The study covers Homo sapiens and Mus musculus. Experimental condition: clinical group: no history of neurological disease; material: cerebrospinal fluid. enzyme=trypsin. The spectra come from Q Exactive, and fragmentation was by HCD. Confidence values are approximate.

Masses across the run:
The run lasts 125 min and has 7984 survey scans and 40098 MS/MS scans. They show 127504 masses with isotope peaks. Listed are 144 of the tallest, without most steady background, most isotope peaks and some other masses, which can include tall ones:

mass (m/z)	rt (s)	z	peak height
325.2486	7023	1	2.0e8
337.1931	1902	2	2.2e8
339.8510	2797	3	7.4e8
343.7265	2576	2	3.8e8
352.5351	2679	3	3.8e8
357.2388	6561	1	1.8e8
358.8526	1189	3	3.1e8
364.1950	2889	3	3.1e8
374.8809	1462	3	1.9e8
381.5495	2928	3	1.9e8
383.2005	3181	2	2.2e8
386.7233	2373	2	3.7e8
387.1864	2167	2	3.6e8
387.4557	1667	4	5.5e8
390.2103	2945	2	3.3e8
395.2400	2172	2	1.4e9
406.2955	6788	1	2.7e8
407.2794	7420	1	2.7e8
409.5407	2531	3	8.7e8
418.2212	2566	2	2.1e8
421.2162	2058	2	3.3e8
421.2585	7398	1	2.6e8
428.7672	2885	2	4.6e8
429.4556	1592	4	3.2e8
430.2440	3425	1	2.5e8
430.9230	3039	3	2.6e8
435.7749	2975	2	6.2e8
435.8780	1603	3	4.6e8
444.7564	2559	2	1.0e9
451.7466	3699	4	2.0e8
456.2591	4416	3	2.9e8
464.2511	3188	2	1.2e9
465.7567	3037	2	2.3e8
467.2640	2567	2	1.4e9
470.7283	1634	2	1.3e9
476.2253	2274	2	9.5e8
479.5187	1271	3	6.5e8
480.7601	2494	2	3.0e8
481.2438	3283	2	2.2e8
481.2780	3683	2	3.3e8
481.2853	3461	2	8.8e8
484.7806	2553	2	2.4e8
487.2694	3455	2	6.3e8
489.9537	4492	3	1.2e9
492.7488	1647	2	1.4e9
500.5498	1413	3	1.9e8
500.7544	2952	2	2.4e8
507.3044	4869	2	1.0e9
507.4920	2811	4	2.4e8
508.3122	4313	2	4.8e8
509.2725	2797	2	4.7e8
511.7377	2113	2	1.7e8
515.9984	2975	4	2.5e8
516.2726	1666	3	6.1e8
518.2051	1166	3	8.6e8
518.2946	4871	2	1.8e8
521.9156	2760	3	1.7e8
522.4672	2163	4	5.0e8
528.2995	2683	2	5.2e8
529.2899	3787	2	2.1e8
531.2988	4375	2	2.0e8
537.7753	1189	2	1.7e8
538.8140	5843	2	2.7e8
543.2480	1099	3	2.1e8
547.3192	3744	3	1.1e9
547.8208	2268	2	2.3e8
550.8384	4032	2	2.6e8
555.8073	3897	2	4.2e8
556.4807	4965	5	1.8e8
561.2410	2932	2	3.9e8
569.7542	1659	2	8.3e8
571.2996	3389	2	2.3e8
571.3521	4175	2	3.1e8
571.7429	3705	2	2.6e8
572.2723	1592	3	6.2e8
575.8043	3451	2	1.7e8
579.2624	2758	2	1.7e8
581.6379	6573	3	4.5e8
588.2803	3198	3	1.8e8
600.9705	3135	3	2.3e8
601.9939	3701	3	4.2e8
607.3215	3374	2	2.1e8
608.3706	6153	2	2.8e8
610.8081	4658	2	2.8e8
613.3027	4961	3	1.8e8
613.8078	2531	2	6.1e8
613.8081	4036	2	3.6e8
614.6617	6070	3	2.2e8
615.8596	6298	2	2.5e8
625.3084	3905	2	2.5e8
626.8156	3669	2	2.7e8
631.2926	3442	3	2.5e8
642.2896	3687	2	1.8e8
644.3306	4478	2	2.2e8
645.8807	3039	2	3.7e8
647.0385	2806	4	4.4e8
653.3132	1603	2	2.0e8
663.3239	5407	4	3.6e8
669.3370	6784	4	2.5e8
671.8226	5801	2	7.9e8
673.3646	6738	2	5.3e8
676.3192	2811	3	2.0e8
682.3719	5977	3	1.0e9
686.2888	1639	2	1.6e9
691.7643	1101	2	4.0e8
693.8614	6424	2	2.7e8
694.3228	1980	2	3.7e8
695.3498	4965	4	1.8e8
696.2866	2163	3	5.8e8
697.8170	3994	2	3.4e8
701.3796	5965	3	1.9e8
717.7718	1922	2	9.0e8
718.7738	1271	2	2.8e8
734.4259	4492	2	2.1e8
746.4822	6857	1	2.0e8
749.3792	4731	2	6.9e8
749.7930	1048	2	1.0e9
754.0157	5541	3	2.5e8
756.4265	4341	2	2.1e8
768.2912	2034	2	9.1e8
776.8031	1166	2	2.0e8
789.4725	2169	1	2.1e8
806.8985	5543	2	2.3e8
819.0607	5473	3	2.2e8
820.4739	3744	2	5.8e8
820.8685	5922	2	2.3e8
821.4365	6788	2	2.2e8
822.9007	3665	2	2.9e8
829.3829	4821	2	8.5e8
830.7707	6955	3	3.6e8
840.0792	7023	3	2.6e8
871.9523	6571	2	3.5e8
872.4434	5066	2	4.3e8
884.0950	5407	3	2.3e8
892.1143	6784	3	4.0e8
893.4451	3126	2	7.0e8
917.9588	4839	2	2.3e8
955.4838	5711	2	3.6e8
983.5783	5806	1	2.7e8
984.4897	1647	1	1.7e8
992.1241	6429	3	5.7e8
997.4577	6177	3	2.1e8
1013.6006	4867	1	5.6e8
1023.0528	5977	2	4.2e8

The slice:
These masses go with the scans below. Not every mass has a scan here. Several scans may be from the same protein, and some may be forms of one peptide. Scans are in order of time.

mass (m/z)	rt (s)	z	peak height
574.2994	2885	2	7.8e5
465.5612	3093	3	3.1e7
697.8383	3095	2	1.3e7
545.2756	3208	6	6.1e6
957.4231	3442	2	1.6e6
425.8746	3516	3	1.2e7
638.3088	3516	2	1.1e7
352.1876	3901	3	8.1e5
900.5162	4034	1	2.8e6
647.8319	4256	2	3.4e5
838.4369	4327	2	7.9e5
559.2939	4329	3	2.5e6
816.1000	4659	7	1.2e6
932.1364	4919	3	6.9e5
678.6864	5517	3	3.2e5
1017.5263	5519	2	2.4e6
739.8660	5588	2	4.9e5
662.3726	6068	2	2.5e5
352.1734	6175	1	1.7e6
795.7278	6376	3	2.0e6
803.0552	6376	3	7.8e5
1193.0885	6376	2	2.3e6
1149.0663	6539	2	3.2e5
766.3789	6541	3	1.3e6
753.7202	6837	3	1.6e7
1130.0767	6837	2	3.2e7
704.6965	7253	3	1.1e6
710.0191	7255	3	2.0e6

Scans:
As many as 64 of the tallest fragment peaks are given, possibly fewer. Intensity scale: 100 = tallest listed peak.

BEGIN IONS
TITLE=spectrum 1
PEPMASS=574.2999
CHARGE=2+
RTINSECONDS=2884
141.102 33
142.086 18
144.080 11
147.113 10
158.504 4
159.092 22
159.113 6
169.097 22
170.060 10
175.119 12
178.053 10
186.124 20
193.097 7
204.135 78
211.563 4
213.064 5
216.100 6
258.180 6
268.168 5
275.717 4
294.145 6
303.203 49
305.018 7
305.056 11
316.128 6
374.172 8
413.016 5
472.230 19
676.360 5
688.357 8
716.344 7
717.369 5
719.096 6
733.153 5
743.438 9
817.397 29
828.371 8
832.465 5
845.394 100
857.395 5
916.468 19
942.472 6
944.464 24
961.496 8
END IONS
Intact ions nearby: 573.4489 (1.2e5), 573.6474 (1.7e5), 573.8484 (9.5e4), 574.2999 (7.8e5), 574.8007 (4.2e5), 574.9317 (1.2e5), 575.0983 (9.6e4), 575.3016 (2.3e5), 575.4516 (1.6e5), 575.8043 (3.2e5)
Best hit: unassigned

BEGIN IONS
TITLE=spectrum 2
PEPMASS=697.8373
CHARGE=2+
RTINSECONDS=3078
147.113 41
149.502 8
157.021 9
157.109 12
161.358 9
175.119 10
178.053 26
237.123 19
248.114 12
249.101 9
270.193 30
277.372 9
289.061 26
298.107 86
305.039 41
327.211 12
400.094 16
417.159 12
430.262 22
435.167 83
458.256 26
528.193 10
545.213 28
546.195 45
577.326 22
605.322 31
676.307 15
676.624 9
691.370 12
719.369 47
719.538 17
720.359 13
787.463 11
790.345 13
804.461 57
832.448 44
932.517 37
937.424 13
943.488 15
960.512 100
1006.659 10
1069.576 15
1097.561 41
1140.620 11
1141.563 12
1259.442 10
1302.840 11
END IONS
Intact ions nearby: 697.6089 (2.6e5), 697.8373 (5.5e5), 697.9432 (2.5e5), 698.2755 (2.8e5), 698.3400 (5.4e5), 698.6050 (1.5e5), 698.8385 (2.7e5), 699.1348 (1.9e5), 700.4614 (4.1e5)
Best hit: RLGMFNIQHC(triox)K
How sure: fairly confident, 90%
Source protein: Alpha-1-antitrypsin (SERPINA1, P01009)
Interpreted peaks: 147.113: y1, 298.107: y2, 435.167: y3, 676.307: y5, 790.345: y6, 937.424: y7, 270.193: b2, 327.211: b3, 458.256: b4, 605.322: b5, 719.369: b6, 832.448: b7, 960.512: b8, 1097.561: b9, 545.213: y4-18, 546.195: y4-17, 943.488: b8-17, 430.262: a4, 577.326: a5, 691.370: a6, 804.461: a7, 932.517: a8, 1069.576: a9, 289.061: internal-HC(triox)

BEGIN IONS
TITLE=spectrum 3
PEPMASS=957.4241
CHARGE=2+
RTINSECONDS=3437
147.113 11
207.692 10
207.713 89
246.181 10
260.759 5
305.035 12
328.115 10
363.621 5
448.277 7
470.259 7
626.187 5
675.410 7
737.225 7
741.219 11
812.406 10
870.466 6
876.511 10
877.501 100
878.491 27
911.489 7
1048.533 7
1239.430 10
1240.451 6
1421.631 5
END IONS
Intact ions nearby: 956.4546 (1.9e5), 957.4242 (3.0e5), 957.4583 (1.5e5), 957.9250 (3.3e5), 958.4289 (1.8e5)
Best hit: DTEEEDFHVDQVTTVK with a sodium ion in place of a proton (+21.982 Da) (unlocalised)
How sure: tentative, 40%
Other possibilities: other - tentative, 60%
Source protein: Alpha-1-antitrypsin (SERPINA1, P01009), if the peptide is right
Interpreted peaks: 147.113: y1, 246.181: y2, 448.277: y4, 675.410: y6, 812.406: y7, 911.489: y8, 1048.533: y9, 1239.430: b10, 328.115: b3-18

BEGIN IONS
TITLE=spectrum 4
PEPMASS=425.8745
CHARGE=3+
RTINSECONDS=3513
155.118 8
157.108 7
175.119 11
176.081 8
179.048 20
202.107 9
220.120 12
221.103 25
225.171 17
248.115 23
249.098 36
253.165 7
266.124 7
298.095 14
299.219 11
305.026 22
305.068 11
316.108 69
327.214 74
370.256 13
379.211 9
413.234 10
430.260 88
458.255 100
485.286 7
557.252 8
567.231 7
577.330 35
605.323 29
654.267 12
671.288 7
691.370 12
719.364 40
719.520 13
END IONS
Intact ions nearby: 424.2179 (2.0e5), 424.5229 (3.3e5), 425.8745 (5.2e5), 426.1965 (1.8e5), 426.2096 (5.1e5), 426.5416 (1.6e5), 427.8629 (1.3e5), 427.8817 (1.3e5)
Compared with scan 2, the neutral mass is about 119.06 Da lighter. Recurring here: scan 2's b3, b4, b5 and b6. Moved by the same mass: scan 2's y2 to 179.048 (y1 here), y3 to 316.108 (y2 here), y5 to 557.252 (y4 here), y6 to 671.288 (y5 here).
Best hit: RLGMFNIQHC(cam)
How sure: confident, 99%
Source protein: Alpha-1-antitrypsin (SERPINA1, P01009)
Interpreted peaks: 179.048: y1, 316.108: y2, 557.252: y4, 671.288: y5, 327.214: b3, 458.255: b4, 605.323: b5, 719.364: b6, 298.095: y2-18, 654.267: y5-17, 253.165: b2-17, 299.219: a3, 430.260: a4, 577.330: a5, 691.370: a6, 266.124: internal-QH, 379.211: internal-IQH

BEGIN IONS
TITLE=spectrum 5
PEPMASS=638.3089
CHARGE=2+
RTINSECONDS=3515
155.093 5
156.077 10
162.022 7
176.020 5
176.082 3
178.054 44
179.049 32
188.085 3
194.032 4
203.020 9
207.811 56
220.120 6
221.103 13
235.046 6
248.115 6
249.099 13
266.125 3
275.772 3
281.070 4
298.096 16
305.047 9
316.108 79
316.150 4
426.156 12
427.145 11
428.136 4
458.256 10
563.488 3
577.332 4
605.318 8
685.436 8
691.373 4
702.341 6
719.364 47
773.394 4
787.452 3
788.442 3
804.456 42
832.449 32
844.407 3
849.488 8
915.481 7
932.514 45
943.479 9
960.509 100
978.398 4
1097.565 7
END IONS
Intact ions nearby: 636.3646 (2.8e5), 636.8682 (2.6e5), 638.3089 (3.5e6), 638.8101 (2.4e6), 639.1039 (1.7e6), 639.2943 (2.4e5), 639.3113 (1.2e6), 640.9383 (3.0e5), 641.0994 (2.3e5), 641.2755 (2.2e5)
The same neutral mass as scan 4, at another charge and at about the same time. The peaks in common include that scan's b4, b5, b6, y1 and y2.
Best hit: RLGMFNIQHC(cam)
How sure: confident, 99%
Source protein: Alpha-1-antitrypsin (SERPINA1, P01009)
Interpreted peaks: 179.049: y1, 316.108: y2, 458.256: b4, 605.318: b5, 719.364: b6, 832.449: b7, 960.509: b8, 1097.565: b9, 298.096: y2-18, 426.156: y3-18, 702.341: b6-17, 943.479: b8-17, 577.332: a5, 691.373: a6, 804.456: a7, 932.514: a8, 266.125: internal-QH

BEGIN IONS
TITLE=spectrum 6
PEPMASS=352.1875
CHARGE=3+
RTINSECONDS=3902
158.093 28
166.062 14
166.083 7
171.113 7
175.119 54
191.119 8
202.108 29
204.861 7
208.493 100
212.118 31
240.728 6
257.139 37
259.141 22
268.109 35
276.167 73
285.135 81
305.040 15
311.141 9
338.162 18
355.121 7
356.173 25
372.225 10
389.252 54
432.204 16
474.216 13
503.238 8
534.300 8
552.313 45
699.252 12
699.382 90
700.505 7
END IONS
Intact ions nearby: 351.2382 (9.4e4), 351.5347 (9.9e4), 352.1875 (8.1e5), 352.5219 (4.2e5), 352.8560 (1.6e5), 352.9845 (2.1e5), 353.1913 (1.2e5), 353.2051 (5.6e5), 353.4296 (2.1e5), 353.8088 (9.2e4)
Best hit: AFHFYLTR
How sure: confident, 99%
Source protein: Ecto-ADP-ribosyltransferase 3 (ART3, Q13508)
Interpreted peaks: 175.119: y1, 276.167: y2, 389.252: y3, 552.313: y4, 699.382: y5, 356.173: b3, 503.238: b4, 158.093: y1-17, 259.141: y2-17, 372.225: y3-17, 534.300: y4-18, 338.162: b3-18, 191.119: a2, 257.139: internal-FH-28, 285.135: internal-FH, 311.141: internal-FY, 432.204: internal-FHF

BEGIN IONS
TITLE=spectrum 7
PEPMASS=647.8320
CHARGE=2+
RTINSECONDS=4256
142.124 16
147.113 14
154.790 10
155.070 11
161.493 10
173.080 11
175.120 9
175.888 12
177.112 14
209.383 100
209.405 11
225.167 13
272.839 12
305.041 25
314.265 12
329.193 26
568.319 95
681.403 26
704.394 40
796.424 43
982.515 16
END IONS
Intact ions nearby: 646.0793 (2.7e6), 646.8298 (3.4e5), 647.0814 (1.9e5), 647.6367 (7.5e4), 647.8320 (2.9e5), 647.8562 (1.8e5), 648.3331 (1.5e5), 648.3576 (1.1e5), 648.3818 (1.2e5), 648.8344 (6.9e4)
Best hit: AGPSWDLPAAPGR
How sure: confident, 99%
Source protein: Prosaposin receptor GPR37 (GPR37, O15354)
Interpreted peaks: 175.120: y1, 329.193: y3, 568.319: y6, 681.403: y7, 796.424: y8, 982.515: y9

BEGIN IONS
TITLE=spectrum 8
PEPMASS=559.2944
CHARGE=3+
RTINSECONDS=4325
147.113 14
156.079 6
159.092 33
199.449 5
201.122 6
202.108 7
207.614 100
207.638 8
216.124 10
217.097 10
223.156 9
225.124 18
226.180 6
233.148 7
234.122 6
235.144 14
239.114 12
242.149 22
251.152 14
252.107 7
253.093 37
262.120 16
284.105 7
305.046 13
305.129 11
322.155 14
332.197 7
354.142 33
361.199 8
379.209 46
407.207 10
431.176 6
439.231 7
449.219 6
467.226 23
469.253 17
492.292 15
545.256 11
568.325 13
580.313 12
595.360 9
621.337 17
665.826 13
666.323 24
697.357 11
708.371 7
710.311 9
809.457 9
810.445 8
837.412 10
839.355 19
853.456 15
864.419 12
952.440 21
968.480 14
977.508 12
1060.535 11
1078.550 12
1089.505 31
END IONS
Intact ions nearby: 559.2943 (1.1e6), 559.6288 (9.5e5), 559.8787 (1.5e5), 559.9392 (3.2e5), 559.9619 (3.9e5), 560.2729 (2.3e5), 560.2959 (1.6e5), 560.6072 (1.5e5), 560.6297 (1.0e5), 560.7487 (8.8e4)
Best hit: LQHLENELTHDIIT
How sure: confident, 99%
Source protein: Alpha-1-antitrypsin (SERPINA1, P01009)
Interpreted peaks: 233.148: y2, 242.149: b2, 379.209: b3, 492.292: b4, 621.337: b5, 864.419: b7, 977.508: b8, 1078.550: b9, 665.826: b11^2, 580.313: y5-18, 225.124: b2-17, 361.199: b3-18, 1060.535: b9-18, 354.142: internal-THD, 467.226: internal-LTHD

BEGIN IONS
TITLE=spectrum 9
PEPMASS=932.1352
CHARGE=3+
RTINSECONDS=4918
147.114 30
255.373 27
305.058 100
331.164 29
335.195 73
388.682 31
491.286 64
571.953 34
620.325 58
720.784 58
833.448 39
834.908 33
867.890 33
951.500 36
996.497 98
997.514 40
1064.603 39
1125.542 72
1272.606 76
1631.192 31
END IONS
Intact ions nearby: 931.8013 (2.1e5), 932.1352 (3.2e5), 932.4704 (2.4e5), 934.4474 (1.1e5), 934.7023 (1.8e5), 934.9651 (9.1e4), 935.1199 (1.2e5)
Best hit: KHVWLGETINAGSQFEYNVEGVTSK with an M+1 precursor
How sure: fairly confident, 90%
Source protein: Collagen alpha-2(I) chain (COL1A2, P08123)
Interpreted peaks: 147.114: y1, 335.195: y3, 491.286: y5, 620.325: y6, 833.448: y8, 996.497: y9, 1125.542: y10, 1272.606: y11, 951.500: b8, 1064.603: b9

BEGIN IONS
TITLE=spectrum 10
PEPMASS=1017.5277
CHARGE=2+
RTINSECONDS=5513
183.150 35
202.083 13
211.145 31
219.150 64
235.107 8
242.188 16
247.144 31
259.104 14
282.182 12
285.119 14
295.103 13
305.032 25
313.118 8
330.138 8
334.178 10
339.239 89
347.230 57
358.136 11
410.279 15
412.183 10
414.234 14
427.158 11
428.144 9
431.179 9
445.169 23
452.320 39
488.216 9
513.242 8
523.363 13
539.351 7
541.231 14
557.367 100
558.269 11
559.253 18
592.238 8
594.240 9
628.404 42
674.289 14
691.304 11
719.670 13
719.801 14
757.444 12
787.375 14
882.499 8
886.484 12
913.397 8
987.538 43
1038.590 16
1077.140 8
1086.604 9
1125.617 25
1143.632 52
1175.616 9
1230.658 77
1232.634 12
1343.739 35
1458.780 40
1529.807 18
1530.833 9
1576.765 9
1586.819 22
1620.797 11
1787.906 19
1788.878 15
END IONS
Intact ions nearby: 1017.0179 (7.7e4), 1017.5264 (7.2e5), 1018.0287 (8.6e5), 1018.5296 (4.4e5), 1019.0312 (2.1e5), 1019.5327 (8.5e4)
Best hit: VFSNGADLSGVTEEAPLKLS
How sure: confident, 99%
Source protein: Alpha-1-antitrypsin (SERPINA1, P01009)
Interpreted peaks: 347.230: y3, 557.367: y5, 628.404: y6, 757.444: y7, 886.484: y8, 987.538: y9, 1086.604: y10, 1143.632: y11, 1230.658: y12, 1343.739: y13, 1458.780: y14, 1529.807: y15, 1586.819: y16, 1787.906: y18, 247.144: b2, 334.178: b3, 691.304: b7, 539.351: y5-18, 1125.617: y11-18, 488.216: b5-17, 558.269: b6-18, 559.253: b6-17, 219.150: a2, 183.150: internal-PL-28, 202.083: internal-SN, 211.145: internal-PL, 235.107: internal-FS, 242.188: internal-LK, 259.104: internal-SNG, 282.182: internal-APL, 339.239: internal-PLK, 358.136: internal-NGAD, 410.279: internal-APLK, 431.179: internal-TEEA, 452.320: internal-PLKL

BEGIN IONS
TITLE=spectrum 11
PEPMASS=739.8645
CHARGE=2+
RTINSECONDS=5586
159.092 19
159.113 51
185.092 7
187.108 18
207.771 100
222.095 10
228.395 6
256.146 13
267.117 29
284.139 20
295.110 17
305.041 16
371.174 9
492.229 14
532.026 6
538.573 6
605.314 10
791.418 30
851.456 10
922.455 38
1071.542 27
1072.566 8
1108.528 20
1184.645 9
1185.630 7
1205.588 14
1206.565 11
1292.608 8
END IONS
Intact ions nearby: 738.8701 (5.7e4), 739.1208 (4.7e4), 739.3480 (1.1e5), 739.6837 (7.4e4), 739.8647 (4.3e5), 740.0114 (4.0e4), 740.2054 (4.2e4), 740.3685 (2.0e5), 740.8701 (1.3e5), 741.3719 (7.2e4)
Best hit: SVSPWMSVLSEEK
How sure: confident, 99%
Source protein: Neuronal vesicle trafficking-associated protein 1 (NSG1, P42857)
Interpreted peaks: 492.229: y4, 605.314: y5, 791.418: y7, 922.455: y8, 1108.528: y9, 1205.588: y10, 1292.608: y11, 187.108: b2, 159.113: a2, 185.092: internal-SP, 256.146: internal-PW-28, 284.139: internal-PW, 371.174: internal-SPW, 159.092: imm. W

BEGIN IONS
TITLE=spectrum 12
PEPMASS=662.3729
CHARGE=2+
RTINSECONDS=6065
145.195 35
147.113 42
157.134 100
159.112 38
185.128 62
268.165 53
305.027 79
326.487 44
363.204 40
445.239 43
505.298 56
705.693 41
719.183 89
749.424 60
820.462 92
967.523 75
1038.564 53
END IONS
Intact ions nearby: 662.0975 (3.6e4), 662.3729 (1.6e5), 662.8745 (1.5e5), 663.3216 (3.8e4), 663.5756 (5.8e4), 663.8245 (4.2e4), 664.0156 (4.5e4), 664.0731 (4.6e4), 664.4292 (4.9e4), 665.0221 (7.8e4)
Best hit: IATAFAMLSLGTK
How sure: confident, 99%
Source protein: Alpha-1-antitrypsin (SERPINA1, P01009)
Interpreted peaks: 147.113: y1, 505.298: y5, 749.424: y7, 820.462: y8, 967.523: y9, 1038.564: y10, 185.128: b2, 268.165: b3-18, 157.134: a2

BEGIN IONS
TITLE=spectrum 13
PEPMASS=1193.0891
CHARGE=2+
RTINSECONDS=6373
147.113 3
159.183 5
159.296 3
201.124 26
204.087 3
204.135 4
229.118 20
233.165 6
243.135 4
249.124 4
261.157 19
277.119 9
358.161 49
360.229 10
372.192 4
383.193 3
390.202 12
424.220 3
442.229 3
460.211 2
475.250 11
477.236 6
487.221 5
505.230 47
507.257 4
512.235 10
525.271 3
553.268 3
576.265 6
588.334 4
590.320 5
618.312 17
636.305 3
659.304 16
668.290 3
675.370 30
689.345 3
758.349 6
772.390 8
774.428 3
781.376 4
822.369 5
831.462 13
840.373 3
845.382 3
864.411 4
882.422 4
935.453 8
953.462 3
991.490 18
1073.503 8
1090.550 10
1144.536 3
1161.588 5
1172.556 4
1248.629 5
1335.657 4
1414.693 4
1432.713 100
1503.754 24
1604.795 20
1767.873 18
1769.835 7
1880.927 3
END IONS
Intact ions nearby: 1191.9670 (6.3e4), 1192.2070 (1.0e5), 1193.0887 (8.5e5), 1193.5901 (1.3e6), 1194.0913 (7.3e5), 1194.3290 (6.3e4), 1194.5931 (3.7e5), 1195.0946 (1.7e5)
Best hit: DIEFIYTAPSSAVC(cam)GVSLDVGGK
How sure: confident, 99%
Source protein: Metalloproteinase inhibitor 2 (TIMP2, P16035)
Interpreted peaks: 147.113: y1, 204.135: y2, 261.157: y3, 360.229: y4, 475.250: y5, 588.334: y6, 675.370: y7, 774.428: y8, 831.462: y9, 991.490: y10, 1090.550: y11, 1161.588: y12, 1248.629: y13, 1335.657: y14, 1432.713: y15, 1503.754: y16, 1604.795: y17, 1767.873: y18, 1880.927: y19, 229.118: b2, 358.161: b3, 505.230: b4, 618.312: b5, 781.376: b6, 882.422: b7, 953.462: b8, 1414.693: y15-18, 487.221: b4-18, 864.411: b7-18, 935.453: b8-18, 201.124: a2, 477.236: a4, 590.320: a5, 243.135: internal-IE, 249.124: internal-EF-28, 277.119: internal-EF, 372.192: internal-IEF-18, 390.202: internal-IEF, 424.220: internal-FIY, 442.229: internal-PSSAV, 525.271: internal-FIYT, 553.268: internal-EFIY

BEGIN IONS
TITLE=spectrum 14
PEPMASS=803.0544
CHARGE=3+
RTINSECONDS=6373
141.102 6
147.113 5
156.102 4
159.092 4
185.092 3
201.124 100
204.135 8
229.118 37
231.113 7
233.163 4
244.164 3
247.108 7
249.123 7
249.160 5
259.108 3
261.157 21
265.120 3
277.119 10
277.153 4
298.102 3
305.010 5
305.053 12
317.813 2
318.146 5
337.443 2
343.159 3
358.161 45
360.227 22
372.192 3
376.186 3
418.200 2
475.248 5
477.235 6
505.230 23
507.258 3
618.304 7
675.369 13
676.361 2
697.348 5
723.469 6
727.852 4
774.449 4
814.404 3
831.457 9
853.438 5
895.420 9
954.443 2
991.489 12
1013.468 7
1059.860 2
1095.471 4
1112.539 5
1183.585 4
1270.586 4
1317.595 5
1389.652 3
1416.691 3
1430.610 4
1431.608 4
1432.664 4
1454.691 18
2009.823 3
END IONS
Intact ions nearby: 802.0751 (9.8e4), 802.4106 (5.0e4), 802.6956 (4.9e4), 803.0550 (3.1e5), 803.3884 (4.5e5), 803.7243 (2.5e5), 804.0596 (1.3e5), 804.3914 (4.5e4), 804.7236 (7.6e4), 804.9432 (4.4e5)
Best hit: no confident match

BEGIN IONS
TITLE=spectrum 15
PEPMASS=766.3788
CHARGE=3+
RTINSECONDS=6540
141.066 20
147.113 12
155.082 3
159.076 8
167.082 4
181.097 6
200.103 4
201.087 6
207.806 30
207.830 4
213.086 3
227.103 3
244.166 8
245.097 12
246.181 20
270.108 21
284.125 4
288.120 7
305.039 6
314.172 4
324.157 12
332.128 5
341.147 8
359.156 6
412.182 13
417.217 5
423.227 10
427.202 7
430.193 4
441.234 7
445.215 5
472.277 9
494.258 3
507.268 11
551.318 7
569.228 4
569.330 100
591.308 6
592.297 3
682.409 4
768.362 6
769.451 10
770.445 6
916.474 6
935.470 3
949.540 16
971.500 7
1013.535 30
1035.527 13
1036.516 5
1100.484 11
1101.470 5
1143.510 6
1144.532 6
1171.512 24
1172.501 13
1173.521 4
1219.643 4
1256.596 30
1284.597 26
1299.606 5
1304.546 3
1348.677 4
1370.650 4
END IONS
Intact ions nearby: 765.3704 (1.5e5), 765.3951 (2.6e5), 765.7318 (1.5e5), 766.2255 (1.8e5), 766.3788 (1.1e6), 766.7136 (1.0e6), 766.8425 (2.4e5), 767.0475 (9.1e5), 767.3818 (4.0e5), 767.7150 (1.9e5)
Best hit: GTEAAGAMFLEAIPM(ox)SIPPEVK with a sodium ion in place of a proton (+21.982 Da) (unlocalised)
How sure: fairly confident, 90%
Source protein: Alpha-1-antitrypsin (SERPINA1, P01009)
Interpreted peaks: 147.113: y1, 246.181: y2, 472.277: y4, 569.330: y5, 682.409: y6, 769.451: y7, 916.474: y8, 1013.535: y9, 507.268: y9^2, 1348.677: y12, 159.076: b2, 288.120: b3, 359.156: b4, 430.193: b5, 1100.484: b11, 1171.512: b12, 1284.597: b13, 551.318: y5-18, 949.540: y9-64, 141.066: b2-18, 270.108: b3-18, 341.147: b4-18, 412.182: b5-18, 1143.510: a12, 1256.596: a13, 200.103: internal-AAG, 201.087: internal-EA, 227.103: internal-PE, 245.097: internal-PM(ox), 324.157: internal-PPE, 332.128: internal-PM(ox)S, 423.227: internal-PPEV, 445.215: internal-IPM(ox)S

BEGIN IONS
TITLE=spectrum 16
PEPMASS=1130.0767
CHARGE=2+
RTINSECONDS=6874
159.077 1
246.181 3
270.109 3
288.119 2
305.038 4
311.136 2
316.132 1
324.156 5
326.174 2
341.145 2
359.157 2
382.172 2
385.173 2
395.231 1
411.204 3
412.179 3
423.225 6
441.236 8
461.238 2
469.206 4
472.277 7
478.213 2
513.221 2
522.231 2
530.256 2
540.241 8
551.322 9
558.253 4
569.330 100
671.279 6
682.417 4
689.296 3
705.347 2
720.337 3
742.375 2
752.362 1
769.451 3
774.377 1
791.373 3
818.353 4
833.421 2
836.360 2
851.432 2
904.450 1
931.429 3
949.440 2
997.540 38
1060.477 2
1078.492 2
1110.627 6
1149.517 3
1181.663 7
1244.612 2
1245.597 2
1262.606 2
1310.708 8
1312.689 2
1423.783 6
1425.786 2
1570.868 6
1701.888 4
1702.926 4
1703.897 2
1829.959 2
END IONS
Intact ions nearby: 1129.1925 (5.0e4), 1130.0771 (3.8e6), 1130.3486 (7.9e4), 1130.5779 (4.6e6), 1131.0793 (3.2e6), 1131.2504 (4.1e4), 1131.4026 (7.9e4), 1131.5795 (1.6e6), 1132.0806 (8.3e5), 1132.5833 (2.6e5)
Against scan 15, this peptide measures about 37.98 Da lighter. The peaks in common include scan 15's b2, b3, b4, y2, y4, y5, y6 and y7. Shifted by that mass: scan 15's y12 to 1310.708.
Best hit: GTEAAGAMFLEAIPMSIPPEVK
How sure: confident, 99%
Source protein: Alpha-1-antitrypsin (SERPINA1, P01009)
Interpreted peaks: 246.181: y2, 472.277: y4, 569.330: y5, 682.417: y6, 769.451: y7, 997.540: y9, 1110.627: y10, 1181.663: y11, 1310.708: y12, 1423.783: y13, 1570.868: y14, 1701.888: y15, 1829.959: y17, 159.077: b2, 288.119: b3, 359.157: b4, 558.253: b7, 689.296: b8, 836.360: b9, 949.440: b10, 1078.492: b11, 1149.517: b12, 1262.606: b13, 551.322: y5-18, 270.109: b3-18, 341.145: b4-18, 412.179: b5-18, 469.206: b6-18, 540.241: b7-18, 671.279: b8-18, 818.353: b9-18, 931.429: b10-18, 1060.477: b11-18, 1244.612: b13-18, 530.256: a7, 316.132: internal-PMS, 324.156: internal-PPE, 326.174: internal-PEV, 395.231: internal-SIPP, 423.225: internal-PPEV, 461.238: internal-FLEA

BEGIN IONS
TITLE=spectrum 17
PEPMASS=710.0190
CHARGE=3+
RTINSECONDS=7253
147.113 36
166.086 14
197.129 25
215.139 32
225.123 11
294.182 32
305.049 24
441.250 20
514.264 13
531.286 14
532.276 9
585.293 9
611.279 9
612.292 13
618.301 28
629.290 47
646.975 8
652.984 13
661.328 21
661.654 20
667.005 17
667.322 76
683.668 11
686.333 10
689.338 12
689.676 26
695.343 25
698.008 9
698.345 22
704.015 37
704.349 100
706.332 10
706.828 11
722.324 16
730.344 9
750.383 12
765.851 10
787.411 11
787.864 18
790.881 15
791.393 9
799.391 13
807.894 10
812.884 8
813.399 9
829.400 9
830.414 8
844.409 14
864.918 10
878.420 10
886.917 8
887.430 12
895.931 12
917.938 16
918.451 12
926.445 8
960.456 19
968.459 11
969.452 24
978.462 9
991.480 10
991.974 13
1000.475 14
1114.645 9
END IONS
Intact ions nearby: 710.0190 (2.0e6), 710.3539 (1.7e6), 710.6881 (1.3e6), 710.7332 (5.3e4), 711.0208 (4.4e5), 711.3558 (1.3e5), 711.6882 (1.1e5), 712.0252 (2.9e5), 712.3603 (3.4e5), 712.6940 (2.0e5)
Best hit: unassigned

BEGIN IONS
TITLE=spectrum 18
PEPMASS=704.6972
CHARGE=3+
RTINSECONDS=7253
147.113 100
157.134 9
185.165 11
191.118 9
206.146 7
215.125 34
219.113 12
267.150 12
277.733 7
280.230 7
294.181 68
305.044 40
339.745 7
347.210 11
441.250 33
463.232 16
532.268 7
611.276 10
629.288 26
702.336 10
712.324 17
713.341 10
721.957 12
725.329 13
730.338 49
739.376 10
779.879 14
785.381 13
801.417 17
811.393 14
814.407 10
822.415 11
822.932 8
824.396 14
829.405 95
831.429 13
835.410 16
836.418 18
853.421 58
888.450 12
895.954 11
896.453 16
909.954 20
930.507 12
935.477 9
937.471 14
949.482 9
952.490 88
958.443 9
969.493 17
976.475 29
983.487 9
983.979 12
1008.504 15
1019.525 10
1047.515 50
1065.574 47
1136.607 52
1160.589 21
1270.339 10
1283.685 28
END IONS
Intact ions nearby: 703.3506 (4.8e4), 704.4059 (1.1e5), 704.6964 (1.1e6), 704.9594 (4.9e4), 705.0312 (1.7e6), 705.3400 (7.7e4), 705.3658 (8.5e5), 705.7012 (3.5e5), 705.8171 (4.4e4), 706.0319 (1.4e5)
Best hit: not identified

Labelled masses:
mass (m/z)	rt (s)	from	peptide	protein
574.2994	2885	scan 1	unknown	-
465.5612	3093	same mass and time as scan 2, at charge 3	RLGMFNIQHC(triox)K	SERPINA1
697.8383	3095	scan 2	RLGMFNIQHC(triox)K	SERPINA1
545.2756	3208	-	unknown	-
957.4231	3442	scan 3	DTEEEDFHVDQVTTVK with a sodium ion in place of a proton (+21.982 Da) (unlocalised) (only a guess)	SERPINA1, if the peptide is right
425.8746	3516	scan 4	RLGMFNIQHC(cam)	SERPINA1
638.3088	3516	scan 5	RLGMFNIQHC(cam)	SERPINA1
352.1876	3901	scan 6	AFHFYLTR	ART3
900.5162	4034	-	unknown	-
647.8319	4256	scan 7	AGPSWDLPAAPGR	GPR37
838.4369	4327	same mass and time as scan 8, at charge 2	LQHLENELTHDIIT	SERPINA1
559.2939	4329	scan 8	LQHLENELTHDIIT	SERPINA1
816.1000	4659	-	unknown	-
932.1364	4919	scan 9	KHVWLGETINAGSQFEYNVEGVTSK with an M+1 precursor	COL1A2
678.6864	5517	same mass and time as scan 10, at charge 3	VFSNGADLSGVTEEAPLKLS	SERPINA1
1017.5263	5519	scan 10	VFSNGADLSGVTEEAPLKLS	SERPINA1
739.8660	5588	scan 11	SVSPWMSVLSEEK	NSG1
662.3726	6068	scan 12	IATAFAMLSLGTK	SERPINA1
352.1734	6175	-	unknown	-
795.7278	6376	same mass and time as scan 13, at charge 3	DIEFIYTAPSSAVC(cam)GVSLDVGGK	TIMP2
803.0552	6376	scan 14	unknown	-
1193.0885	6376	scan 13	DIEFIYTAPSSAVC(cam)GVSLDVGGK	TIMP2
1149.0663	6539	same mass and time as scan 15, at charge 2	GTEAAGAMFLEAIPM(ox)SIPPEVK plus a sodium ion in place of a proton (+21.982 Da), site not determined	SERPINA1
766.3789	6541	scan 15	GTEAAGAMFLEAIPM(ox)SIPPEVK with a sodium ion in place of a proton (+21.982 Da); the site is not settled	SERPINA1
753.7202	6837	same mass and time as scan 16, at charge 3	GTEAAGAMFLEAIPMSIPPEVK	SERPINA1
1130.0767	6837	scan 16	GTEAAGAMFLEAIPMSIPPEVK	SERPINA1
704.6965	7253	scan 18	unknown	-
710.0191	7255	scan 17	unknown	-

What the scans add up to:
- Scans 2, 4, 5, 8, 10, 12, 15 and 16: 6 peptides of Alpha-1-antitrypsin (SERPINA1, P01009). These scans cover residues 81-93, 247-257, 284-297, 335-354 and 368-389 of its 418 residues. Scan 3 may belong here too.